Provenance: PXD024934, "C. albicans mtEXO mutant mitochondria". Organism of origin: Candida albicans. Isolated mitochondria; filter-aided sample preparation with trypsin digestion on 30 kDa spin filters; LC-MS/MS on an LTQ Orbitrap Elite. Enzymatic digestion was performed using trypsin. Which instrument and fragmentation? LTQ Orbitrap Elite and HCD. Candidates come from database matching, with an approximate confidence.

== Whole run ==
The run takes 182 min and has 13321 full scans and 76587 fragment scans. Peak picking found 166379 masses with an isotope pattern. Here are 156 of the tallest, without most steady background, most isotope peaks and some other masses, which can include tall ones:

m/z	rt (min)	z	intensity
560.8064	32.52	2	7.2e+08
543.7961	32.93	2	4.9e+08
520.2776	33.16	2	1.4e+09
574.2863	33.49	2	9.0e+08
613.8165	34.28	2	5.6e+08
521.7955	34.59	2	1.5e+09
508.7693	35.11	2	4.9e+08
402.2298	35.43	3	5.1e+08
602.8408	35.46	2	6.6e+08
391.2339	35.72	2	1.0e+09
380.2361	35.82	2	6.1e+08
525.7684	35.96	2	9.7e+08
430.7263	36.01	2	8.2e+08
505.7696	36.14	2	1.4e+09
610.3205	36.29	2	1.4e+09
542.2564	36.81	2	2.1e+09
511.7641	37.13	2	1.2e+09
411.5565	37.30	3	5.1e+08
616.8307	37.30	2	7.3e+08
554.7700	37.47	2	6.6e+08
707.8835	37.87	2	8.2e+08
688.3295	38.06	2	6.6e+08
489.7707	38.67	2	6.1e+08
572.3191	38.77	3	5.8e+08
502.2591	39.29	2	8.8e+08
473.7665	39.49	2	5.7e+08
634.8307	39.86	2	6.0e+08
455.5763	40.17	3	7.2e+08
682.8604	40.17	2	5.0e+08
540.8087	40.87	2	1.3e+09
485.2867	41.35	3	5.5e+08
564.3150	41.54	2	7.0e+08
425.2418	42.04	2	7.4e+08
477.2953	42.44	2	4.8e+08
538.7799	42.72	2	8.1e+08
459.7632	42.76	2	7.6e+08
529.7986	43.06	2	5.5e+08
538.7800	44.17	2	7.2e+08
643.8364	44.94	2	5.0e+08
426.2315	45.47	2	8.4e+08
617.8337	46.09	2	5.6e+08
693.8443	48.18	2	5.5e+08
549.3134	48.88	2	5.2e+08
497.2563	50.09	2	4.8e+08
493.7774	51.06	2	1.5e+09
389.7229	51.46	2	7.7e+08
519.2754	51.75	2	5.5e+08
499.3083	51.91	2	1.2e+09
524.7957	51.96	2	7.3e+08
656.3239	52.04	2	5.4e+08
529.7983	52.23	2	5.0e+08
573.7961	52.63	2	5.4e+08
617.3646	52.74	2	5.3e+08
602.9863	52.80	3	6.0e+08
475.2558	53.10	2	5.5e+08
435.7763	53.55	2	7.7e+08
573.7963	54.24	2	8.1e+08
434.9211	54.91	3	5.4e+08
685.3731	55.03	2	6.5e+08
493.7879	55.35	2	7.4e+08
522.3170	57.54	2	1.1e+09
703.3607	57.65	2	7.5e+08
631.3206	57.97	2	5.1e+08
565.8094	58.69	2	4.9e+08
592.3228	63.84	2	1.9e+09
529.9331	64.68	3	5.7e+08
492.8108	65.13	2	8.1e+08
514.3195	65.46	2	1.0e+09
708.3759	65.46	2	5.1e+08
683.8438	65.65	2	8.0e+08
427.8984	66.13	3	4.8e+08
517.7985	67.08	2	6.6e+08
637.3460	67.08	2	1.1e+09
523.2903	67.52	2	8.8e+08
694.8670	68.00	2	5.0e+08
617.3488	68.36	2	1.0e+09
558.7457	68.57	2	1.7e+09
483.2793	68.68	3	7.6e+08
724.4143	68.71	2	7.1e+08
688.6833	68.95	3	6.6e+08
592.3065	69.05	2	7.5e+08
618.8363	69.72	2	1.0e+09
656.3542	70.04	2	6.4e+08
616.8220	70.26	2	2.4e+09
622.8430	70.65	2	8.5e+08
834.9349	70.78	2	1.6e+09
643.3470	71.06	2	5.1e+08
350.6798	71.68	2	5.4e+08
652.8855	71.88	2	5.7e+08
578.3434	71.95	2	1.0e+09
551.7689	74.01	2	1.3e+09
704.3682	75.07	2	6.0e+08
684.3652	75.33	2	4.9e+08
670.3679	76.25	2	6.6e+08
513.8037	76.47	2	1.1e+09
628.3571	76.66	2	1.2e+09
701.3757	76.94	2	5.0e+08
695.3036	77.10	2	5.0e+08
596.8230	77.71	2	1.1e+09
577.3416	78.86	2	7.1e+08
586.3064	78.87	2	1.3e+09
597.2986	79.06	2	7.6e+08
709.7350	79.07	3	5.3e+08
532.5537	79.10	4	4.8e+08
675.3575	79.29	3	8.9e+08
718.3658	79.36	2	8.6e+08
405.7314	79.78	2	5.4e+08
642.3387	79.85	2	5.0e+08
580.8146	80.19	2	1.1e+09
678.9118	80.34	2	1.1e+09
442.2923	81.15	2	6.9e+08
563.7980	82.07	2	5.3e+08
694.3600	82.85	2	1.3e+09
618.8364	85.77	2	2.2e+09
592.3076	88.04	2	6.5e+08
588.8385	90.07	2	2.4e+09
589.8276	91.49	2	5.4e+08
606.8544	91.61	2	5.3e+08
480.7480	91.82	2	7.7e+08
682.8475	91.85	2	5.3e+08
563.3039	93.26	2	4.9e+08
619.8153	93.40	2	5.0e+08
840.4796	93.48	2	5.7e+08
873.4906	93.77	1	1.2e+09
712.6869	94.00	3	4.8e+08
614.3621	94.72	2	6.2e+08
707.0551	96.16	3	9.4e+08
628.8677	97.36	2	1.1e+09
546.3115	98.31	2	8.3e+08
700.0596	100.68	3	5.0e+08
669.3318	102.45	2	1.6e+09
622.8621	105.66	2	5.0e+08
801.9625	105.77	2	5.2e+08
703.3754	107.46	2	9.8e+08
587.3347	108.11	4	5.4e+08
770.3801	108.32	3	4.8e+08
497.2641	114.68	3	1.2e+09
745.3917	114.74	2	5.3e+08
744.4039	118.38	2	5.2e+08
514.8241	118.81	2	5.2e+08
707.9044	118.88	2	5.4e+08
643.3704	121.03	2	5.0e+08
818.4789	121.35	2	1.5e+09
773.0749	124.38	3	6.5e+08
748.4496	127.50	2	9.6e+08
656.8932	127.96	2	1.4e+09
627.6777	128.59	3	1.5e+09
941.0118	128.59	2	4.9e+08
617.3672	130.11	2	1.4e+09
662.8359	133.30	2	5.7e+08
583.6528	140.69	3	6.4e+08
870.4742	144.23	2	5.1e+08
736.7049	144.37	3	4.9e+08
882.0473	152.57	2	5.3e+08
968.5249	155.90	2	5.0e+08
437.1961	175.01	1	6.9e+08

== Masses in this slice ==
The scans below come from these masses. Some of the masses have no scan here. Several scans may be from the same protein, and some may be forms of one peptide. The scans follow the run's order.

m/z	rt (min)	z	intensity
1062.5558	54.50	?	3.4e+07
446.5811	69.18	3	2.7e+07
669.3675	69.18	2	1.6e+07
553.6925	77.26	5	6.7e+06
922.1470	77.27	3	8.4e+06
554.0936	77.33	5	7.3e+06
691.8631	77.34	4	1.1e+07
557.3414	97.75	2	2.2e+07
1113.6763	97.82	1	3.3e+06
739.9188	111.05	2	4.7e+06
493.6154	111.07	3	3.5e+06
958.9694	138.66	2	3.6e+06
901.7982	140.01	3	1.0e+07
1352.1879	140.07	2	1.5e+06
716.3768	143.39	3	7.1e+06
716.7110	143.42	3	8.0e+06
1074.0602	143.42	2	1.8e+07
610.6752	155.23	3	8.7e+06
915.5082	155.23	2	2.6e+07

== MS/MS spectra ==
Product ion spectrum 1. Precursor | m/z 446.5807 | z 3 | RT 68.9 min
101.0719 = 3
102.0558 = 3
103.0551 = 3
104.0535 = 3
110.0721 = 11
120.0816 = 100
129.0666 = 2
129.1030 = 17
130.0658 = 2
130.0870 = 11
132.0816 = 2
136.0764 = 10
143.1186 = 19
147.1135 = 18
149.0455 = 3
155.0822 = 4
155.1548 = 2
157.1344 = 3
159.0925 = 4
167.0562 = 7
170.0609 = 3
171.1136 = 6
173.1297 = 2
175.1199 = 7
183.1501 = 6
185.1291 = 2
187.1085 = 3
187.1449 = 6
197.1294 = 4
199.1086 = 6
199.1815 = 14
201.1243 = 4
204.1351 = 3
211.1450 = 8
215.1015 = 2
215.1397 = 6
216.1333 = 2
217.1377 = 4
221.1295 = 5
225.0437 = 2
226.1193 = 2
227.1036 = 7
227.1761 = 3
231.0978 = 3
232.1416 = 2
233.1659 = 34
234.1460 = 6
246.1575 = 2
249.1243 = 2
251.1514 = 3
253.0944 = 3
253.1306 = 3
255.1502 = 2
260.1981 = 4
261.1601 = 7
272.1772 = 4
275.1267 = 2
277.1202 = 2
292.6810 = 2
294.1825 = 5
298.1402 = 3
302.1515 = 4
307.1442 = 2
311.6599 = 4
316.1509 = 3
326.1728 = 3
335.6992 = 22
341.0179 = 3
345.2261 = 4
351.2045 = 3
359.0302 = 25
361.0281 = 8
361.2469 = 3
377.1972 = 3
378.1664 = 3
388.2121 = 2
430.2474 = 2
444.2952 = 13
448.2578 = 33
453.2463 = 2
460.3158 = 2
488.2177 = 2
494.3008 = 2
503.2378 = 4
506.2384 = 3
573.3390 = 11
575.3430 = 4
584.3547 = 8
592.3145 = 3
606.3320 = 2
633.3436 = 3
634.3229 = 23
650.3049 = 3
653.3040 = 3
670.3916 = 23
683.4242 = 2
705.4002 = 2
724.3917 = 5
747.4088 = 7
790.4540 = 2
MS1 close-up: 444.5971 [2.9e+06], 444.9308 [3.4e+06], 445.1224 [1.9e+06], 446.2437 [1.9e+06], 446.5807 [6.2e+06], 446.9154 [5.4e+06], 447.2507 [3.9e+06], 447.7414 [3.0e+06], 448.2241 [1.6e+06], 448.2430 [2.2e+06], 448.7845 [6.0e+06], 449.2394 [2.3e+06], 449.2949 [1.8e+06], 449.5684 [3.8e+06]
Matched peaks: 147.1135 is y1 +K, 260.1981 is y2 +I, 361.2469 is y3 +T, 460.3158 is y4 +V, 575.3430 is y5 +D, 251.1514 is b2 +IH, 388.2121 is b3 +H, 503.2378 is b4 +D, 650.3049 is b5 +F, 129.1030 is y1-H2O, 130.0870 is y1-NH3, 298.1402 is internal DVT-H2O, 316.1509 is internal DVT, 110.0721 is imm(H), 120.0816 is imm(F)
Rank 1: IHHDFLDVTIK
Confidence: confident
Source protein: Oxidoreductase (CAALFM_C401510WA, Q5AML3)

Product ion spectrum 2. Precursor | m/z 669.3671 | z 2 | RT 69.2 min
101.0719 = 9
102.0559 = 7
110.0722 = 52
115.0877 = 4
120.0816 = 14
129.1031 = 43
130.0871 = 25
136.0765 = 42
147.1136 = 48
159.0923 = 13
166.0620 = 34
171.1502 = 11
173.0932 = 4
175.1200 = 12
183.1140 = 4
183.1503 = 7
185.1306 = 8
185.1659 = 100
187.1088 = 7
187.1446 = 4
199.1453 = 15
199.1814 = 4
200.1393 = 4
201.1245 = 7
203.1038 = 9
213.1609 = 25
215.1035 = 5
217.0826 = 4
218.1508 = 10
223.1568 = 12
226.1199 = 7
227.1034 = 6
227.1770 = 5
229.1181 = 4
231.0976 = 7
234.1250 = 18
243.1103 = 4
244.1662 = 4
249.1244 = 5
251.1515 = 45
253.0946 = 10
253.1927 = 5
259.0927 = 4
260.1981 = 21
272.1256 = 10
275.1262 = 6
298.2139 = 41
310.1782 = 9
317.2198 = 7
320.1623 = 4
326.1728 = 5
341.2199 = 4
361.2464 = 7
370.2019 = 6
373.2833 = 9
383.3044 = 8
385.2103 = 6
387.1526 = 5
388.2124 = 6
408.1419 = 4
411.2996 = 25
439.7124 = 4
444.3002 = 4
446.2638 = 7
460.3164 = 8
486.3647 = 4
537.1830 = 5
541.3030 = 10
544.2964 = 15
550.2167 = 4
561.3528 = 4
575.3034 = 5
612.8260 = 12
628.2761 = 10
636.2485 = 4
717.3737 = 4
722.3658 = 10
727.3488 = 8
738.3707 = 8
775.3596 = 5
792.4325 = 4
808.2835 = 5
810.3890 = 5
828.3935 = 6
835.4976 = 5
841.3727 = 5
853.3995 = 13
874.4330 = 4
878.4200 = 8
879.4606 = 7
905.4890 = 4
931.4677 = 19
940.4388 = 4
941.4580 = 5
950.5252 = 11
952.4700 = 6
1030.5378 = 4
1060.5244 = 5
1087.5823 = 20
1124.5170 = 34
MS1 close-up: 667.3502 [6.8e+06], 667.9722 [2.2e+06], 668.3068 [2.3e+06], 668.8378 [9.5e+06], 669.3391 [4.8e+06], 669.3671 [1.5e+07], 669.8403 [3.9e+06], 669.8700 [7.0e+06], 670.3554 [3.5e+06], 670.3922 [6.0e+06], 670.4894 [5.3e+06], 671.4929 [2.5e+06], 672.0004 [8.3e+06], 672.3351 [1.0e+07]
The same neutral mass as scan 1, in a different charge state and at about the same time. Shared peaks include that scan's b2, b3, y1, y2, y3 and y4.
Matched peaks: 147.1136 is y1 +K, 260.1981 is y2 +I, 361.2464 is y3 +T, 460.3164 is y4 +V, 835.4976 is y7 +FLD, 950.5252 is y8 +D, 1087.5823 is y9 +H, 544.2964 is y9^2, 612.8260 is y10^2 +H, 251.1515 is b2 +IH, 388.2124 is b3 +H, 878.4200 is b7, 439.7124 is b7^2, 129.1031 is y1-H2O, 130.0871 is y1-NH3, 370.2019 is b3-H2O, 1060.5244 is b9-H2O, 223.1568 is a2, 110.0722 is imm(H), 120.0816 is imm(F)
Rank 1: IHHDFLDVTIK
Confidence: confident
Source protein: Oxidoreductase (CAALFM_C401510WA, Q5AML3)
Likely interfering peptide: LVGDVDYEEVAK (2+, m/z 668.84): 213.1609 is b2, 218.1508 is y2, 317.2198 is y3, 385.2103 is b4, 446.2638 is y4, 575.3034 is y5, 738.3707 is y6, 853.3995 is y7, 952.4700 is y8, 1124.5170 is y10

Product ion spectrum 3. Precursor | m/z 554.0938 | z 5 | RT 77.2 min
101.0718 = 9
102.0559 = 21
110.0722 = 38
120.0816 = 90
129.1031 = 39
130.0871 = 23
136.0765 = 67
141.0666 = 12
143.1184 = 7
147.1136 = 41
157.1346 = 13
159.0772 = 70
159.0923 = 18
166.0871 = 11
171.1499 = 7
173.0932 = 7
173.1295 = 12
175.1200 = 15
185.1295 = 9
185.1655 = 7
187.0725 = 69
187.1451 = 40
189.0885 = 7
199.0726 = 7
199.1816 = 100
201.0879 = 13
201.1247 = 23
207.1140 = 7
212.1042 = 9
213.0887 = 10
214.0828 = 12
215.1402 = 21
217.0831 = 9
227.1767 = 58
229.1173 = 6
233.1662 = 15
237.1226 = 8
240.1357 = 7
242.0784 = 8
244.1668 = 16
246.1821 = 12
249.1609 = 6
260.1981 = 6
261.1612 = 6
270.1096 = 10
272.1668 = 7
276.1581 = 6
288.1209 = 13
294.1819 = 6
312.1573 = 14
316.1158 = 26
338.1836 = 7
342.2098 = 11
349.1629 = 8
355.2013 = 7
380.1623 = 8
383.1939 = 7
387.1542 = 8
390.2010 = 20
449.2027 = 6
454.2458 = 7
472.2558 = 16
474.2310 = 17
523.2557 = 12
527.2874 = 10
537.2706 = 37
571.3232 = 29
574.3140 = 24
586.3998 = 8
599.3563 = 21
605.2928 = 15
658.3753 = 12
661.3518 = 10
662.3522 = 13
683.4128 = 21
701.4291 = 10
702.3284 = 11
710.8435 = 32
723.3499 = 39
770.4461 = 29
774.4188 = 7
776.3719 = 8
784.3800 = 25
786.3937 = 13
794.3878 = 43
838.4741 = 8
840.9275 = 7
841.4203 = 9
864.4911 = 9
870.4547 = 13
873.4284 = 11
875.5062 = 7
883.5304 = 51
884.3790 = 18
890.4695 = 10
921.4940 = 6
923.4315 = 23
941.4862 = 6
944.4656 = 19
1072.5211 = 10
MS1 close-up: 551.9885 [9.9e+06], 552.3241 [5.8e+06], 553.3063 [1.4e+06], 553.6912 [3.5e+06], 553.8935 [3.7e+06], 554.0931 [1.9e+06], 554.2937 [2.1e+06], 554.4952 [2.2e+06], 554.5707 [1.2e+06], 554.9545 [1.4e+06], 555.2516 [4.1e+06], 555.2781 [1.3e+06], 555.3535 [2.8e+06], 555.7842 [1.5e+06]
Matched peaks: 175.1200 is y1 +R, 338.1836 is y2 +Y, 574.3140 is y4 +HV, 786.3937 is y6 +PD, 873.4284 is y7 +S, 944.4656 is y8 +A, 1072.5211 is y9 +Q, 605.2928 is y10^2 +H, 710.8435 is y12^2 +PN, 474.2310 is y12^3, 784.3800 is y13^2 +F, 523.2557 is y13^3, 840.9275 is y14^2 +I, 472.2558 is b4, 571.3232 is b5 +V, 599.3563 is b11^2, 702.3284 is y12-NH3^2, 240.1357 is b2-NH3, 454.2458 is b4-H2O, 270.1096 is internal ADT-H2O, 288.1209 is internal ADT, 349.1629 is internal PNH, 101.0718 is imm(Q), 110.0722 is imm(H), 120.0816 is imm(F), 136.0765 is imm(Y)
Rank 1: KQNTVIADTLIFPNHQASPDHVYR via the M+2 peak
Confidence: confident
Source protein: Oxidoreductase (CAALFM_C401510WA, Q5AML3)

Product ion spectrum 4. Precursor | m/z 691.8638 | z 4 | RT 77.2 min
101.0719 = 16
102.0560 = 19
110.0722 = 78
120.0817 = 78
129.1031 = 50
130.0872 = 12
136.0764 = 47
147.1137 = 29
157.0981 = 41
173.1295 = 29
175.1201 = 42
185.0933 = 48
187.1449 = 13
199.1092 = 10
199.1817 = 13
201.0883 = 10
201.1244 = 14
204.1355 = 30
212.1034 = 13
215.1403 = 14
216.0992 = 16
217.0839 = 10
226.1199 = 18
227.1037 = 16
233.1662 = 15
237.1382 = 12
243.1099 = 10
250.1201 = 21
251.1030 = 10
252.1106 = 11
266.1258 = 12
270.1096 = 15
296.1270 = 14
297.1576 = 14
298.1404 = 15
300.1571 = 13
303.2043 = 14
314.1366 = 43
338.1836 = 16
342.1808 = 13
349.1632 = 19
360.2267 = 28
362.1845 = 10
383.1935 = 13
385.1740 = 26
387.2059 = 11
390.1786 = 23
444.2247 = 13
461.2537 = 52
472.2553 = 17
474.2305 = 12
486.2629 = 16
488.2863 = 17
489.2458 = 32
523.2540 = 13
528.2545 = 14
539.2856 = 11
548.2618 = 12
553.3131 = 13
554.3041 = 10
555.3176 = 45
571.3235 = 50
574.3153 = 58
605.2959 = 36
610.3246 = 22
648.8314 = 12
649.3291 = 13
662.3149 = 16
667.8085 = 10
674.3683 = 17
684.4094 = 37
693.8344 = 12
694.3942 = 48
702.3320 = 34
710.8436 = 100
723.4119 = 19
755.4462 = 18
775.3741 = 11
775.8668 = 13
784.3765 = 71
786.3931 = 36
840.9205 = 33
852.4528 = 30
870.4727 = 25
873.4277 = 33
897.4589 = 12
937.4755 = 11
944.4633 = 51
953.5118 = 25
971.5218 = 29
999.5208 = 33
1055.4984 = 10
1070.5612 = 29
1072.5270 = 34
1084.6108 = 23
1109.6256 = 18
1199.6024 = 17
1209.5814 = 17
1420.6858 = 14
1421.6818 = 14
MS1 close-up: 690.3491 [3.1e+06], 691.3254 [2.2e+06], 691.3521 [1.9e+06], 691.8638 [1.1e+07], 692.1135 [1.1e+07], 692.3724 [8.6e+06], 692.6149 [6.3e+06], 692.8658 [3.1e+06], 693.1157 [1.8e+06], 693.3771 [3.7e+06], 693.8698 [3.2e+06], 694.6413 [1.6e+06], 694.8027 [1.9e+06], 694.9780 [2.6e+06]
Matched peaks: 175.1201 is y1 +R, 338.1836 is y2 +Y, 574.3153 is y4 +HV, 786.3931 is y6 +PD, 873.4277 is y7 +S, 944.4633 is y8 +A, 1072.5270 is y9 +Q, 1209.5814 is y10 +H, 605.2959 is y10^2, 662.3149 is y11^2 +N, 1420.6858 is y12 +P, 710.8436 is y12^2, 474.2305 is y12^3, 784.3765 is y13^2 +F, 523.2540 is y13^3, 840.9205 is y14^2 +I, 897.4589 is y15^2 +L, 472.2553 is b4, 571.3235 is b5 +V, 684.4094 is b6 +I, 755.4462 is b7 +A, 870.4727 is b8 +D, 971.5218 is b9 +T, 486.2629 is b9^2, 1084.6108 is b10 +L, 1055.4984 is y9-NH3, 528.2545 is y9-NH3^2, 702.3320 is y12-NH3^2, 775.3741 is y13-H2O^2, 775.8668 is y13-NH3^2, 553.3131 is b5-H2O, 953.5118 is b9-H2O, 173.1295 is internal TV-CO, 187.1449 is internal TL-CO, 201.1244 is internal TV, 212.1034 is internal PN, 215.1403 is internal TL, 216.0992 is internal NT, 217.0839 is internal DT, 237.1382 is internal HV, 243.1099 is internal QN, 252.1106 is internal NH, 266.1258 is internal HQ, 300.1571 is internal IAD, 349.1632 is internal PNH, 548.2618 is internal PNHQA, 101.0719 is imm(Q), 110.0722 is imm(H), 120.0817 is imm(F), 136.0764 is imm(Y), 1421.6818 is y12 M+1
Rank 1: KQNTVIADTLIFPNHQASPDHVYR
Confidence: confident
Source protein: Oxidoreductase (CAALFM_C401510WA, Q5AML3)
Likely interfering peptide: SPEAFEIAQTYK (2+, m/z 692.35): 147.1137 is y1, 185.0933 is b2, 314.1366 is b3, 385.1740 is b4, 539.2856 is y4, 610.3246 is y5, 723.4119 is y6, 852.4528 is y7, 999.5208 is y8, 1070.5612 is y9, 1199.6024 is y10

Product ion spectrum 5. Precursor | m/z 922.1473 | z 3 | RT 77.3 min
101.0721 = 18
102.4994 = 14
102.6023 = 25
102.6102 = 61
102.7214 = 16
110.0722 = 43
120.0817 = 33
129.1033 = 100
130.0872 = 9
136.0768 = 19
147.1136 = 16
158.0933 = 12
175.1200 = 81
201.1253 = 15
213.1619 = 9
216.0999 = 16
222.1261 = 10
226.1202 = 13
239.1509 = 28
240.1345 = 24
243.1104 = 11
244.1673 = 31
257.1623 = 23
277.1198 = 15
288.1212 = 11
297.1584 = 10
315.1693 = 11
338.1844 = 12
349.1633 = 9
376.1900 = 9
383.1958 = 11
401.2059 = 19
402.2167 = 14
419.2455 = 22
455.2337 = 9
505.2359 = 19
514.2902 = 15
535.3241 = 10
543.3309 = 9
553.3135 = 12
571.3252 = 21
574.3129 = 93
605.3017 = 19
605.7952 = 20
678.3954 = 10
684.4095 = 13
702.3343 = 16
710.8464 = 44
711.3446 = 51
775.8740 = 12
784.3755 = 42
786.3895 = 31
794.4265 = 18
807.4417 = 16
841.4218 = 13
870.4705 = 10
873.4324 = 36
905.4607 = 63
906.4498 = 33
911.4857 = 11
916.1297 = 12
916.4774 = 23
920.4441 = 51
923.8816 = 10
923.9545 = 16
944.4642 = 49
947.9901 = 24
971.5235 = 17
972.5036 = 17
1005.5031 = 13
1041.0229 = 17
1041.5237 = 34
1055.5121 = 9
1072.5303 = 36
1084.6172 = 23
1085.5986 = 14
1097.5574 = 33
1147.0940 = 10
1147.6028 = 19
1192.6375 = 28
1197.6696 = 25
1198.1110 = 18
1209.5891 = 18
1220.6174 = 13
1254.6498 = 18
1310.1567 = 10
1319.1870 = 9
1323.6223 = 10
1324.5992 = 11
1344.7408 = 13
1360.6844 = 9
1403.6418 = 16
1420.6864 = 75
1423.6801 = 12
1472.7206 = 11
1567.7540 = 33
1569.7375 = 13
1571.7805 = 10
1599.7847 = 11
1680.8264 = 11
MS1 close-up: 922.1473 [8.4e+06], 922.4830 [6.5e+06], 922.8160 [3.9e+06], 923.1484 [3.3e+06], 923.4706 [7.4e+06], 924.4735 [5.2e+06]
Same neutral mass as scan 4, at another charge and at about the same time. Shared peaks include that scan's y7, y8, y9, y10, y10^2, y12, y12^2 and y13^2.
Matched peaks: 175.1200 is y1 +R, 338.1844 is y2 +Y, 574.3129 is y4 +HV, 786.3895 is y6 +PD, 873.4324 is y7 +S, 944.4642 is y8 +A, 1072.5303 is y9 +Q, 1209.5891 is y10 +H, 605.3017 is y10^2, 1323.6223 is y11 +N, 1420.6864 is y12 +P, 710.8464 is y12^2, 1567.7540 is y13 +F, 784.3755 is y13^2, 1680.8264 is y14 +I, 947.9901 is y16^2 +TL, 1005.5031 is y17^2 +D, 1041.0229 is y18^2 +A, 1097.5574 is y19^2 +I, 1147.0940 is y20^2 +V, 1254.6498 is y22^2 +NT, 257.1623 is b2 +KQ, 571.3252 is b5 +NTV, 684.4095 is b6 +I, 870.4705 is b8 +AD, 971.5235 is b9 +T, 1084.6172 is b10 +L, 1344.7408 is b12 +IF, 158.0933 is y1-NH3, 419.2455 is y3-H2O, 1055.5121 is y9-NH3, 1403.6418 is y12-NH3, 702.3343 is y12-NH3^2, 775.8740 is y13-NH3^2, 1310.1567 is y23-NH3^2, 239.1509 is b2-H2O, 240.1345 is b2-NH3, 455.2337 is b4-NH3, 553.3135 is b5-H2O, 543.3309 is a5, 916.4774 is p-NH3^3, 201.1253 is internal TV, 213.1619 is internal VI, 216.0999 is internal NT, 243.1104 is internal QN, 288.1212 is internal ADT, 297.1584 is internal NTV-H2O, 315.1693 is internal NTV, 349.1633 is internal PNH, 401.2059 is internal IADT, 101.0721 is imm(Q), 110.0722 is imm(H), 120.0817 is imm(F), 136.0768 is imm(Y), 711.3446 is y12^2 M+1, 1041.5237 is y18^2 M+1, 1147.6028 is y20^2 M+1
Rank 1: KQNTVIADTLIFPNHQASPDHVYR
Confidence: confident
Source protein: Oxidoreductase (CAALFM_C401510WA, Q5AML3)

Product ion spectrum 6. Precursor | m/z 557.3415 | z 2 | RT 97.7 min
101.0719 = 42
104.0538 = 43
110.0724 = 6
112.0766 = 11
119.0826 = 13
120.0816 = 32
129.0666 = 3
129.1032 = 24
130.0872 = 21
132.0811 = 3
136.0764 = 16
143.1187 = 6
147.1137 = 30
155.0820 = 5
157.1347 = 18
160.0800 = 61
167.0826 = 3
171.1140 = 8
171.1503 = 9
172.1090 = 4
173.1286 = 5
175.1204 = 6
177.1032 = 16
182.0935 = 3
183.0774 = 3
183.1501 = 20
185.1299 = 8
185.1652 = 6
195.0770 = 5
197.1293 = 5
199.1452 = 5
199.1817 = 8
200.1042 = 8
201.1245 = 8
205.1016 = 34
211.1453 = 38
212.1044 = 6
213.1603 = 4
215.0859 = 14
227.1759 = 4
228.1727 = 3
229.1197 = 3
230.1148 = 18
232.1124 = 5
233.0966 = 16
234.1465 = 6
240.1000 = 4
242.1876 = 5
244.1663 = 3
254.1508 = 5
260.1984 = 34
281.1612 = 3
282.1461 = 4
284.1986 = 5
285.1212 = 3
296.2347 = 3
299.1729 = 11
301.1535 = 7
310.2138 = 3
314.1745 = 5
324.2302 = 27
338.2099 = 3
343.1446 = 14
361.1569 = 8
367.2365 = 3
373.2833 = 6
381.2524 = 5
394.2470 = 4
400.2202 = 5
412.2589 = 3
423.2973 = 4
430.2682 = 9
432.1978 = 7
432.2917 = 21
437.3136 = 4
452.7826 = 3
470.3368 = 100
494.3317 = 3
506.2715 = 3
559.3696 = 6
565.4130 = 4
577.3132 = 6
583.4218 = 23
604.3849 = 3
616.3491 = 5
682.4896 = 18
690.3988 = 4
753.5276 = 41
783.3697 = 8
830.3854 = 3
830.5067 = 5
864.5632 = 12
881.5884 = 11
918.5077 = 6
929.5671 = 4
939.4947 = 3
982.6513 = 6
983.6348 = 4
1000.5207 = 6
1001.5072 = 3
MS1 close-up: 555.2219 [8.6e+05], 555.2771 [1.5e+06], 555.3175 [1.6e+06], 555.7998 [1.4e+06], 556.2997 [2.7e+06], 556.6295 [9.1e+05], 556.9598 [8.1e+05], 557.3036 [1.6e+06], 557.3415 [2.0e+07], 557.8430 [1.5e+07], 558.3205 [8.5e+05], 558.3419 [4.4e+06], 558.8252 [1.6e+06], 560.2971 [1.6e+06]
Matched peaks: 147.1137 is y1 +K, 260.1984 is y2 +L, 373.2833 is y3 +L, 470.3368 is y4 +P, 583.4218 is y5 +L, 682.4896 is y6 +V, 753.5276 is y7 +A, 881.5884 is y8 +Q, 233.0966 is b2 +MT, 361.1569 is b3 +Q, 432.1978 is b4 +A, 129.1032 is y1-H2O, 130.0872 is y1-NH3, 242.1876 is y2-H2O, 864.5632 is y8-NH3, 215.0859 is b2-H2O, 343.1446 is b3-H2O, 205.1016 is a2, 299.1729 is internal QAV, 301.1535 is internal TQA, 310.2138 is internal VLP, 324.2302 is internal LPL, 381.2524 is internal AVLP, 400.2202 is internal TQAV, 423.2973 is internal VLPL, 437.3136 is internal LPLL, 101.0719 is imm(Q), 104.0538 is imm(M)
Rank 1: MTQAVLPLLK
Confidence: confident
Source protein: Oxidoreductase (CAALFM_C401510WA, Q5AML3)
Likely interfering peptide: AIVGASLELIK (2+, m/z 557.35): 185.1299 is b2, 284.1986 is b3, 412.2589 is b5, 830.5067 is y8, 929.5671 is y9

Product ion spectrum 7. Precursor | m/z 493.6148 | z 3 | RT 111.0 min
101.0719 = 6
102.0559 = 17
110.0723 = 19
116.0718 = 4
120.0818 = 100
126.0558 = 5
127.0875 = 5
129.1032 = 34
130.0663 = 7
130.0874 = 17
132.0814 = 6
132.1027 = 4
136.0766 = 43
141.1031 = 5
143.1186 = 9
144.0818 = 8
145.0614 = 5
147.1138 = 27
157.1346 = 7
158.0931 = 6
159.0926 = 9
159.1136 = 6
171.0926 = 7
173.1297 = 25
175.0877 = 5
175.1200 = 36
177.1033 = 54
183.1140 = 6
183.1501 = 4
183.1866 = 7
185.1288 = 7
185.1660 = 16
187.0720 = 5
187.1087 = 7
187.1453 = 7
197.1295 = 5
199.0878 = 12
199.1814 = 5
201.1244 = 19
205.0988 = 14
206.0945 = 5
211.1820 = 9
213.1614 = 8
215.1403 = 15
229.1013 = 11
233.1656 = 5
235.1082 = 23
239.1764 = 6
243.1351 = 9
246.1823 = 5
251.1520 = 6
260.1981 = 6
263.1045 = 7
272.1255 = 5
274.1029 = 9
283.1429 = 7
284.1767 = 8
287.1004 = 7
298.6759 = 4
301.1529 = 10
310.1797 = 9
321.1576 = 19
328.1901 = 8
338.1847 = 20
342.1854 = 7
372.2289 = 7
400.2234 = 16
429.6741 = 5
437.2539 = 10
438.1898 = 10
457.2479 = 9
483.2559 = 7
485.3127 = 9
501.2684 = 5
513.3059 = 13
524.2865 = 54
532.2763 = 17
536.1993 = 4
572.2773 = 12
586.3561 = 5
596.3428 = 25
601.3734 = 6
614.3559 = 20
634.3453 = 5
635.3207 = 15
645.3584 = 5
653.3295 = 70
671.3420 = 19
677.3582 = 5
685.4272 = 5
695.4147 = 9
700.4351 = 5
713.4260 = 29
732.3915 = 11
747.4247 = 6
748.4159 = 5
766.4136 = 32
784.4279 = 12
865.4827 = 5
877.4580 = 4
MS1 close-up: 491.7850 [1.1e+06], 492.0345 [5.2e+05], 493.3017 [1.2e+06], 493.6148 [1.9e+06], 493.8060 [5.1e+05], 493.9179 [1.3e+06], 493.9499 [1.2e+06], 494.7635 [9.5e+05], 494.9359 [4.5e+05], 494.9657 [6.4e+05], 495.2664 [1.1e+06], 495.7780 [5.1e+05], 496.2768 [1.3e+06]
Matched peaks: 175.1200 is y1 +R, 338.1847 is y2 +Y, 437.2539 is y3 +V, 524.2865 is y4 +S, 653.3295 is y5 +E, 766.4136 is y6 +I, 865.4827 is y7 +V, 301.1529 is b3 +KGD, 400.2234 is b4 +V, 513.3059 is b5 +I, 614.3559 is b6 +T, 713.4260 is b7 +V, 158.0931 is y1-NH3, 321.1576 is y2-NH3, 635.3207 is y5-H2O, 283.1429 is b3-H2O, 596.3428 is b6-H2O, 298.6759 is b6-H2O^2, 695.4147 is b7-H2O, 372.2289 is a4, 485.3127 is a5, 586.3561 is a6, 685.4272 is a7, 272.1255 is internal GDV, 328.1901 is internal DVI, 102.0559 is imm(E), 136.0766 is imm(Y)
Rank 1: KGDVITVIESVYR
Confidence: confident
Source protein: Class E vacuolar protein-sorting machinery protein HSE1 (HSE1, Q5A895)

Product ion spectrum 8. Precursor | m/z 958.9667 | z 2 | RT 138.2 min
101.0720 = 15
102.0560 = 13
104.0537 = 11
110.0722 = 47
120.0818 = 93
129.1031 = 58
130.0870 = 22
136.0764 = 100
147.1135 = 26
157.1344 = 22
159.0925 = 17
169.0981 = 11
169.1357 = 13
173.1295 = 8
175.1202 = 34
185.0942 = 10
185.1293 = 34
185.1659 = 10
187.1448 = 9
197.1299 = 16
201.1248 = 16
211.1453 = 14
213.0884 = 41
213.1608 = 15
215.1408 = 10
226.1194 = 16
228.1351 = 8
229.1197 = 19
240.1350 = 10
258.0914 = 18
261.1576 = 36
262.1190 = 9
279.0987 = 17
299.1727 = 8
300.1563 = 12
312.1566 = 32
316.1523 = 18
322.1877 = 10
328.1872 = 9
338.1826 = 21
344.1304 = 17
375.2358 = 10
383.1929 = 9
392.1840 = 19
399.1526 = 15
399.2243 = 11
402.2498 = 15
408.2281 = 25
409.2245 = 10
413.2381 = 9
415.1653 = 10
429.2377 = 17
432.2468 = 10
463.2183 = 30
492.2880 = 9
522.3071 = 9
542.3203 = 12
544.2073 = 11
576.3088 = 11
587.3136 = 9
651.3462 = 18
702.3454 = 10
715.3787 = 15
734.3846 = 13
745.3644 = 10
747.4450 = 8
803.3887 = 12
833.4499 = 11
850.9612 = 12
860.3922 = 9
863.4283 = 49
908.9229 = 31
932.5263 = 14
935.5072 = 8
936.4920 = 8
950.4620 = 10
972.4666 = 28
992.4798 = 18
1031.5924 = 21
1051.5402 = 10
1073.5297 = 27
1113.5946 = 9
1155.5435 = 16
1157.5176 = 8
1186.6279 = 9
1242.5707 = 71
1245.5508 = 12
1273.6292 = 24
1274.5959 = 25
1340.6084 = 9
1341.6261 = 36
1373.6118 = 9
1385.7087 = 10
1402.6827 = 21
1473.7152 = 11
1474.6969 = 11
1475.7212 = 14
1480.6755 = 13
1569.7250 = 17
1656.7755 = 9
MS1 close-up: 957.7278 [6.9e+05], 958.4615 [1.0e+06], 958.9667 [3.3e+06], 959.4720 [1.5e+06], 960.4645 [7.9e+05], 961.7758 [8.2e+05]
Matched peaks: 175.1202 is y1 +R, 322.1877 is y2 +F, 409.2245 is y3 +S, 522.3071 is y4 +L, 651.3462 is y5 +E, 863.4283 is y7 +PD, 992.4798 is y8 +E, 1155.5435 is y9 +Y, 1242.5707 is y10 +S, 1341.6261 is y11 +V, 1569.7250 is y13 +DL, 185.1293 is b2 +AL, 463.2183 is b4 +YD, 576.3088 is b5 +L, 157.1344 is a2, 950.4620 is p-NH3^2, 328.1872 is internal DLV, 392.1840 is internal LYD, 102.0560 is imm(E), 120.0818 is imm(F), 136.0764 is imm(Y)
Rank 1: ALYDLVSYEPDELSFR
Confidence: probable
Source protein: Class E vacuolar protein-sorting machinery protein HSE1 (HSE1, Q5A895)

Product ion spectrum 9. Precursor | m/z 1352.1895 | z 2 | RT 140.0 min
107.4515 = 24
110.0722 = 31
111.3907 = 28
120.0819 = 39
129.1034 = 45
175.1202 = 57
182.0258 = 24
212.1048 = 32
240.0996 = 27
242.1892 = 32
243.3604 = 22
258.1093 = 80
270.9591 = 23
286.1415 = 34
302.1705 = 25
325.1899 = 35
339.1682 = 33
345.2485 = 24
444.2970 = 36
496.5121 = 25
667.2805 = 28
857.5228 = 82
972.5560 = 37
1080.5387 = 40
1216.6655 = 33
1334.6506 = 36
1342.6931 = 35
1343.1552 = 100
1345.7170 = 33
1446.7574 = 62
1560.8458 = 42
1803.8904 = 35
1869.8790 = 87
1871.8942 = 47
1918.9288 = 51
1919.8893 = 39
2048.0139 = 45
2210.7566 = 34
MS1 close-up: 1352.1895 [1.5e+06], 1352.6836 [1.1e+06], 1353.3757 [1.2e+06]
Matched peaks: 175.1202 is y1 +R, 444.2970 is y4 +GVI, 857.5228 is y8, 972.5560 is y9 +D, 1216.6655 is y11 +ML, 1345.7170 is y12 +E, 1446.7574 is y13 +T, 1803.8904 is y16 +EDI, 1918.9288 is y17 +D, 258.1093 is b2 +EQ, 240.0996 is b2-H2O, 339.1682 is b3-H2O, 1342.6931 is p-H2O^2, 1343.1552 is p-NH3^2, 242.1892 is internal LK, 286.1415 is internal VGE
Rank 1: EQVGELKDEDITEMLDTNVVGVIR via the M+1 peak
Confidence: probable
Source protein: Oxidoreductase (CAALFM_C401510WA, Q5AML3)

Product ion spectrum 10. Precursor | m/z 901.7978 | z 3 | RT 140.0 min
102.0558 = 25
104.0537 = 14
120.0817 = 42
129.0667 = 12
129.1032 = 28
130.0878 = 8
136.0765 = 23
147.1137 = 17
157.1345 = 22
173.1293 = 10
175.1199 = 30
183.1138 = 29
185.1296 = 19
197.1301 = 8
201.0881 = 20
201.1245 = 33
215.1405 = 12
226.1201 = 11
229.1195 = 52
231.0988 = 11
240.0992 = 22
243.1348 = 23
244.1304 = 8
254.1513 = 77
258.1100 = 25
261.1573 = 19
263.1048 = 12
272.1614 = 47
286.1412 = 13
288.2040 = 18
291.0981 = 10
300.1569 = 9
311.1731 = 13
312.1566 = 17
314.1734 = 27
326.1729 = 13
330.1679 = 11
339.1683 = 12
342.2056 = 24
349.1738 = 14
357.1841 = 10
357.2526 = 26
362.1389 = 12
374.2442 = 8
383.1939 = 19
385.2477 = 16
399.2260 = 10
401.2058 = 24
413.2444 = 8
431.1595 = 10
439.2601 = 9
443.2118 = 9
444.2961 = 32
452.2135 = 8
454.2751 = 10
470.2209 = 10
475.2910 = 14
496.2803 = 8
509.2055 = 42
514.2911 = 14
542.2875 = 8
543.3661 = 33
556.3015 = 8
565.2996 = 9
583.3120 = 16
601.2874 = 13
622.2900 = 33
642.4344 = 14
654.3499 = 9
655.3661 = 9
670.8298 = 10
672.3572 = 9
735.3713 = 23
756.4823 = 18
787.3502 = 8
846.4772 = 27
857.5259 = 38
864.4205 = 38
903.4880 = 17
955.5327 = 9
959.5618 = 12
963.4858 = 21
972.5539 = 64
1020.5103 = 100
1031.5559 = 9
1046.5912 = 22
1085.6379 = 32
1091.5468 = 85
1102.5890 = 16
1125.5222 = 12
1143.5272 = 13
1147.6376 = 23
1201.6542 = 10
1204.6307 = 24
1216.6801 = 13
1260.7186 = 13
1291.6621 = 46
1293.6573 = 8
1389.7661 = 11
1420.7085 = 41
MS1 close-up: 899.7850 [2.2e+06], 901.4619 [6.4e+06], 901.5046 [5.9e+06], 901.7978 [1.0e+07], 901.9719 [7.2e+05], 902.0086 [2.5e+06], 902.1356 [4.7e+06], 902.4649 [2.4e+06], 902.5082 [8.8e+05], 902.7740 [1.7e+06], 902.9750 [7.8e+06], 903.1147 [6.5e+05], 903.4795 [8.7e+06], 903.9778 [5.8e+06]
Matched peaks: 175.1199 is y1 +R, 288.2040 is y2 +I, 444.2961 is y4 +GV, 543.3661 is y5 +V, 642.4344 is y6 +V, 756.4823 is y7 +N, 857.5259 is y8 +T, 972.5539 is y9 +D, 1085.6379 is y10 +L, 1216.6801 is y11 +M, 258.1100 is b2 +EQ, 1143.5272 is b10, 955.5327 is y9-NH3, 240.0992 is b2-H2O, 339.1683 is b3-H2O, 1125.5222 is b10-H2O, 102.0558 is a1, 286.1412 is internal VGE, 300.1569 is internal GEL, 312.1566 is internal DIT-H2O, 330.1679 is internal DIT, 362.1389 is internal TEM, 399.2260 is internal VGEL, 104.0537 is imm(M)
Rank 1: EQVGELKDEDITEMLDTNVVGVIR via the M+1 peak
Confidence: confident
Source protein: Oxidoreductase (CAALFM_C401510WA, Q5AML3)

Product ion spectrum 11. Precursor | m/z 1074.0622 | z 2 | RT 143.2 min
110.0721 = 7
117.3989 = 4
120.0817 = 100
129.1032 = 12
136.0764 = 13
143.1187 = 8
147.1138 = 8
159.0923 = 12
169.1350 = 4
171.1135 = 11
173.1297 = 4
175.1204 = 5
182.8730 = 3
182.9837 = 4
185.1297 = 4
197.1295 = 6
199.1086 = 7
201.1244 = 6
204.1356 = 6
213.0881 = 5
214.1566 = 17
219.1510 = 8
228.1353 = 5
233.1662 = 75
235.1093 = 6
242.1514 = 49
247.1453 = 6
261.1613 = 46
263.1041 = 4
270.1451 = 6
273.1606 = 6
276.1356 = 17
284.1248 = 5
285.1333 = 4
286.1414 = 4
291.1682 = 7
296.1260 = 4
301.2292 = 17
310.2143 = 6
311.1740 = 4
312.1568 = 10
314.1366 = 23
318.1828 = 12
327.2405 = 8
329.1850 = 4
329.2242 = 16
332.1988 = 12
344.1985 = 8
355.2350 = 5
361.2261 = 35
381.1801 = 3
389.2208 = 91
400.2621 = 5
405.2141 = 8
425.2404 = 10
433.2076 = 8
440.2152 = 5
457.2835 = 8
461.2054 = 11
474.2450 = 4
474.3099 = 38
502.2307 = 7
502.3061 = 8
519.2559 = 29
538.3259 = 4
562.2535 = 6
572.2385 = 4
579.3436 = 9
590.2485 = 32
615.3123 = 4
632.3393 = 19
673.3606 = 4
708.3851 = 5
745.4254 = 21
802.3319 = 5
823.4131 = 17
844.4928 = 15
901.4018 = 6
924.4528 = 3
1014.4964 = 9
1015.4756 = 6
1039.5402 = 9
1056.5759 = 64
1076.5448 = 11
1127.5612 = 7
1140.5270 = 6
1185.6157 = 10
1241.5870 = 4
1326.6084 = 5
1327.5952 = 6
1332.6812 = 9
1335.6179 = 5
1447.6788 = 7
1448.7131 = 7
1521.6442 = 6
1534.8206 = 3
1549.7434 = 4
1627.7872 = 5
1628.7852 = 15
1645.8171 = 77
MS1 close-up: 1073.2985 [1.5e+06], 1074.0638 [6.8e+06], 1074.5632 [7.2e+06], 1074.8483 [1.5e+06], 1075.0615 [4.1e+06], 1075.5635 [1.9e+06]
Matched peaks: 147.1138 is y1 +K, 204.1356 is y2 +G, 291.1682 is y3 +S, 405.2141 is y4 +N, 519.2559 is y5 +N, 632.3393 is y6 +I, 745.4254 is y7 +L, 844.4928 is y8 +V, 1056.5759 is y10 +PD, 1185.6157 is y11 +E, 1332.6812 is y12 +F, 1645.8171 is y15 +PTD, 823.4131 is y15^2, 261.1613 is b2 +FI, 332.1988 is b3 +A, 389.2208 is b4 +G, 502.3061 is b5 +I, 129.1032 is y1-H2O, 273.1606 is y3-H2O, 502.2307 is y5-NH3, 615.3123 is y6-NH3, 1039.5402 is y10-NH3, 1628.7852 is y15-NH3, 233.1662 is a2, 361.2261 is a4, 474.3099 is a5, 143.1187 is internal GI-CO, 171.1135 is internal GI, 185.1297 is internal IA, 199.1086 is internal PT, 213.0881 is internal PD, 228.1353 is internal IN, 235.1093 is internal DF-CO, 242.1514 is internal IAG, 263.1041 is internal DF, 296.1260 is internal PTD-H2O, 312.1568 is internal PDV, 314.1366 is internal PTD, 355.2350 is internal IAGI, 425.2404 is internal PDVL, 461.2054 is internal PTDF, 538.3259 is internal PDVLI, 590.2485 is internal PTDFE, 120.0817 is imm(F)
Rank 1: FIAGIPTDFEPDVLINNSGK
Confidence: confident
Source protein: Oxidoreductase (CAALFM_C401510WA, Q5AML3)

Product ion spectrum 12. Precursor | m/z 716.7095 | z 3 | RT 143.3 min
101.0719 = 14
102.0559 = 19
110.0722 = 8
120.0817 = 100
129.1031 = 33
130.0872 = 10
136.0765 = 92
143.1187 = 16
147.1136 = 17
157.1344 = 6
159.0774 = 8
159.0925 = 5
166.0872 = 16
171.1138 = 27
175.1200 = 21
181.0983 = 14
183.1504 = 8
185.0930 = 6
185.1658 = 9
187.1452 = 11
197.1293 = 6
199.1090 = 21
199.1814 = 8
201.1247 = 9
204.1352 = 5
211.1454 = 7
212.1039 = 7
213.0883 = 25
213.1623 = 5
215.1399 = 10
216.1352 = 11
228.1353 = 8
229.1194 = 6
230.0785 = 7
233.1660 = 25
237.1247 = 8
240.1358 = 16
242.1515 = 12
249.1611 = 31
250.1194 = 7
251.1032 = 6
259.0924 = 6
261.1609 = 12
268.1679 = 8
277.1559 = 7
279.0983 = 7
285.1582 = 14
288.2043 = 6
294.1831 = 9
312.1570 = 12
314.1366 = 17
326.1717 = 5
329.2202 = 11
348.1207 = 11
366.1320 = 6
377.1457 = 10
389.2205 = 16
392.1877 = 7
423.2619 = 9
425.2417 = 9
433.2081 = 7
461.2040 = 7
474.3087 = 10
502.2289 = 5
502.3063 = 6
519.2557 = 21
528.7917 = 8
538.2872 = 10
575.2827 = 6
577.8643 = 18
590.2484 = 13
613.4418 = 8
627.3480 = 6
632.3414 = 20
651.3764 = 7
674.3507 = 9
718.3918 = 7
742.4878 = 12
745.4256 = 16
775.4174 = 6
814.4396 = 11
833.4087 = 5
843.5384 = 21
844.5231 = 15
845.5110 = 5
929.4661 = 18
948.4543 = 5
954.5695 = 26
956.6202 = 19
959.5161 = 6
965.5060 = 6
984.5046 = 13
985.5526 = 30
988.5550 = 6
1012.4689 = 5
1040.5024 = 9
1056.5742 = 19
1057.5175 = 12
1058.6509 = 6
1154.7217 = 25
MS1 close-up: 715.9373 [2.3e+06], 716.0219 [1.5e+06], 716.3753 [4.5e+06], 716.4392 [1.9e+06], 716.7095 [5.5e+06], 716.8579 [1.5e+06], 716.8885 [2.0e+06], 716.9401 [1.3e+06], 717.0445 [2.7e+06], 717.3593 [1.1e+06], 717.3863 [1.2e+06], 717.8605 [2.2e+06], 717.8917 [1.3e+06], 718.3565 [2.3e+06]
Matched peaks: 147.1136 is y1 +K, 204.1352 is y2 +G, 519.2557 is y5 +NNS, 632.3414 is y6 +I, 745.4256 is y7 +L, 959.5161 is y9 +DV, 1056.5742 is y10 +P, 528.7917 is y10^2, 261.1609 is b2 +FI, 389.2205 is b4 +AG, 502.3063 is b5 +I, 129.1031 is y1-H2O, 130.0872 is y1-NH3, 502.2289 is y5-NH3, 233.1660 is a2, 474.3087 is a5, 242.1515 is internal IAG, 268.1679 is internal GIP, 312.1570 is internal PDV, 314.1366 is internal PTD, 425.2417 is internal PDVL, 461.2040 is internal PTDF, 590.2484 is internal PTDFE, 102.0559 is imm(E), 120.0817 is imm(F)
Rank 1: FIAGIPTDFEPDVLINNSGK via the M+1 peak
Confidence: confident
Source protein: Oxidoreductase (CAALFM_C401510WA, Q5AML3)

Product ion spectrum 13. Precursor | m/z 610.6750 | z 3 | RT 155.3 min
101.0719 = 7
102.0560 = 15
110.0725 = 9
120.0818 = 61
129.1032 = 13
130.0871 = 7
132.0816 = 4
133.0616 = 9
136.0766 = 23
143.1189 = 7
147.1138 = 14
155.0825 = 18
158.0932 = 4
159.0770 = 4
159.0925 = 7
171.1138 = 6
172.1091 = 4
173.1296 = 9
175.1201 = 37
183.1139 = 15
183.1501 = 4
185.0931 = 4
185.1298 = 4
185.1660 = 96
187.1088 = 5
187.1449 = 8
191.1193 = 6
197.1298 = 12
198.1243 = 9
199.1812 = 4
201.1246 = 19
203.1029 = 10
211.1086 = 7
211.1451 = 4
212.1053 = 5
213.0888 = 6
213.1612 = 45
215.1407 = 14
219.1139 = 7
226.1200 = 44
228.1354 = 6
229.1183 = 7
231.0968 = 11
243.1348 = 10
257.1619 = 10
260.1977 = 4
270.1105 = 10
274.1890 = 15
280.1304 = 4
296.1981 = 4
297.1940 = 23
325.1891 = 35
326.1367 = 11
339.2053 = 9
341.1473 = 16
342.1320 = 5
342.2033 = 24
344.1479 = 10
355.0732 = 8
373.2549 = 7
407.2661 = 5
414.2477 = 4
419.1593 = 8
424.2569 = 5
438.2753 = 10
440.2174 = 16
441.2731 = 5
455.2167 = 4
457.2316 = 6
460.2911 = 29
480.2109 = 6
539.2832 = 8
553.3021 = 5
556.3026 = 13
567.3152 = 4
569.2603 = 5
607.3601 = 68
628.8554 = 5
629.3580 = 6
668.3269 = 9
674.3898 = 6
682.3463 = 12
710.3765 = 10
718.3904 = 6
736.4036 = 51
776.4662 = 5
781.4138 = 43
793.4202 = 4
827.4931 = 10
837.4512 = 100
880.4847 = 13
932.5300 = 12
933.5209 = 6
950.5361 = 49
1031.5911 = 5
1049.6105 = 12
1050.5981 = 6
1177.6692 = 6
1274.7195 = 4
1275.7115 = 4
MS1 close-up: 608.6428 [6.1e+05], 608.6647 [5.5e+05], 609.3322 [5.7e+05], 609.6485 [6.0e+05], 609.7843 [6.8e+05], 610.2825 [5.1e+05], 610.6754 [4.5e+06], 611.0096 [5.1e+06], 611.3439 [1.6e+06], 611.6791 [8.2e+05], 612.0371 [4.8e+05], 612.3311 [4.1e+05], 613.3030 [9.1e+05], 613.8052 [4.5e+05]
Matched peaks: 175.1201 is y1 +R, 274.1890 is y2 +V, 373.2549 is y3 +V, 460.2911 is y4 +S, 607.3601 is y5 +F, 736.4036 is y6 +E, 837.4512 is y7 +T, 950.5361 is y8 +L, 1049.6105 is y9 +V, 1177.6692 is y11 +GA, 1274.7195 is y12 +P, 213.1612 is b2 +VI, 342.2033 is b3 +E, 441.2731 is b4 +V, 556.3026 is b5 +D, 710.3765 is b7 +PG, 781.4138 is b8 +A, 880.4847 is b9 +V, 158.0932 is y1-NH3, 257.1619 is y2-NH3, 718.3904 is y6-H2O, 932.5300 is y8-H2O, 1031.5911 is y9-H2O, 628.8554 is y12-H2O^2, 185.1660 is a2, 143.1189 is internal AV-CO, 155.0825 is internal PG, 171.1138 is internal AV, 185.0931 is internal DP-CO, 187.1088 is internal SV, 187.1449 is internal LT-CO, 197.1298 is internal LT-H2O, 201.1246 is internal EV-CO, 203.1029 is internal TE-CO, 211.1086 is internal EV-H2O, 213.0888 is internal DP, 215.1407 is internal LT, 226.1200 is internal PGA, 228.1354 is internal GAV, 229.1183 is internal EV, 231.0968 is internal TE, 243.1348 is internal IE, 270.1105 is internal DPG, 325.1891 is internal PGAV, 326.1367 is internal EVD-H2O, 341.1473 is internal DPGA, 344.1479 is internal EVD, 438.2753 is internal PGAVL, 457.2316 is internal IEVD, 102.0560 is imm(E), 120.0818 is imm(F), 629.3580 is y12-H2O^2 M+1
Rank 1: VIEVDPGAVLTEFSVVR
Confidence: confident
Source protein: Oxidoreductase (CAALFM_C401510WA, Q5AML3)

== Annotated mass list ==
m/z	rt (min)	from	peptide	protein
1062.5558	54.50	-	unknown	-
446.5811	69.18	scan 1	IHHDFLDVTIK	Oxidoreductase (Q5AML3)
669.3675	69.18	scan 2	IHHDFLDVTIK	Oxidoreductase (Q5AML3)
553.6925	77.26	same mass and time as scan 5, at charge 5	KQNTVIADTLIFPNHQASPDHVYR	Oxidoreductase (Q5AML3)
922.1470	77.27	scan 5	KQNTVIADTLIFPNHQASPDHVYR	Oxidoreductase (Q5AML3)
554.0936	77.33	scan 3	KQNTVIADTLIFPNHQASPDHVYR via the M+2 peak	Oxidoreductase (Q5AML3)
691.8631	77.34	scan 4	KQNTVIADTLIFPNHQASPDHVYR	Oxidoreductase (Q5AML3)
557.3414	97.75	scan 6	MTQAVLPLLK	Oxidoreductase (Q5AML3)
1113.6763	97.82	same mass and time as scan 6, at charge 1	MTQAVLPLLK	Oxidoreductase (Q5AML3)
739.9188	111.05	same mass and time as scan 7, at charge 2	KGDVITVIESVYR	HSE1
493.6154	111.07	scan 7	KGDVITVIESVYR	HSE1
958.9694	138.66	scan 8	ALYDLVSYEPDELSFR	HSE1
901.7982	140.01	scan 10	EQVGELKDEDITEMLDTNVVGVIR via the M+1 peak	Oxidoreductase (Q5AML3)
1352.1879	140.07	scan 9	EQVGELKDEDITEMLDTNVVGVIR via the M+1 peak	Oxidoreductase (Q5AML3)
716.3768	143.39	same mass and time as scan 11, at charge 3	FIAGIPTDFEPDVLINNSGK	Oxidoreductase (Q5AML3)
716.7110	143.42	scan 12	FIAGIPTDFEPDVLINNSGK via the M+1 peak	Oxidoreductase (Q5AML3)
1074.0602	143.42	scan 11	FIAGIPTDFEPDVLINNSGK	Oxidoreductase (Q5AML3)
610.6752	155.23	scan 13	VIEVDPGAVLTEFSVVR	Oxidoreductase (Q5AML3)
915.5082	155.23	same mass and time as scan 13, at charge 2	VIEVDPGAVLTEFSVVR	Oxidoreductase (Q5AML3)

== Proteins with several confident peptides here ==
- Scans 1, 2, 3, 4, 5, 6, 9, 10, 11, 12 and 13: 6 peptides of Oxidoreductase (CAALFM_C401510WA, Q5AML3). These scans cover residues 69-79, 85-104, 109-142, 192-208 and 242-265 of its 268 residues.
- Scans 7 and 8: 2 peptides of Class E vacuolar protein-sorting machinery protein HSE1 (HSE1, Q5A895). These scans cover residues 219-247 of its 498 residues.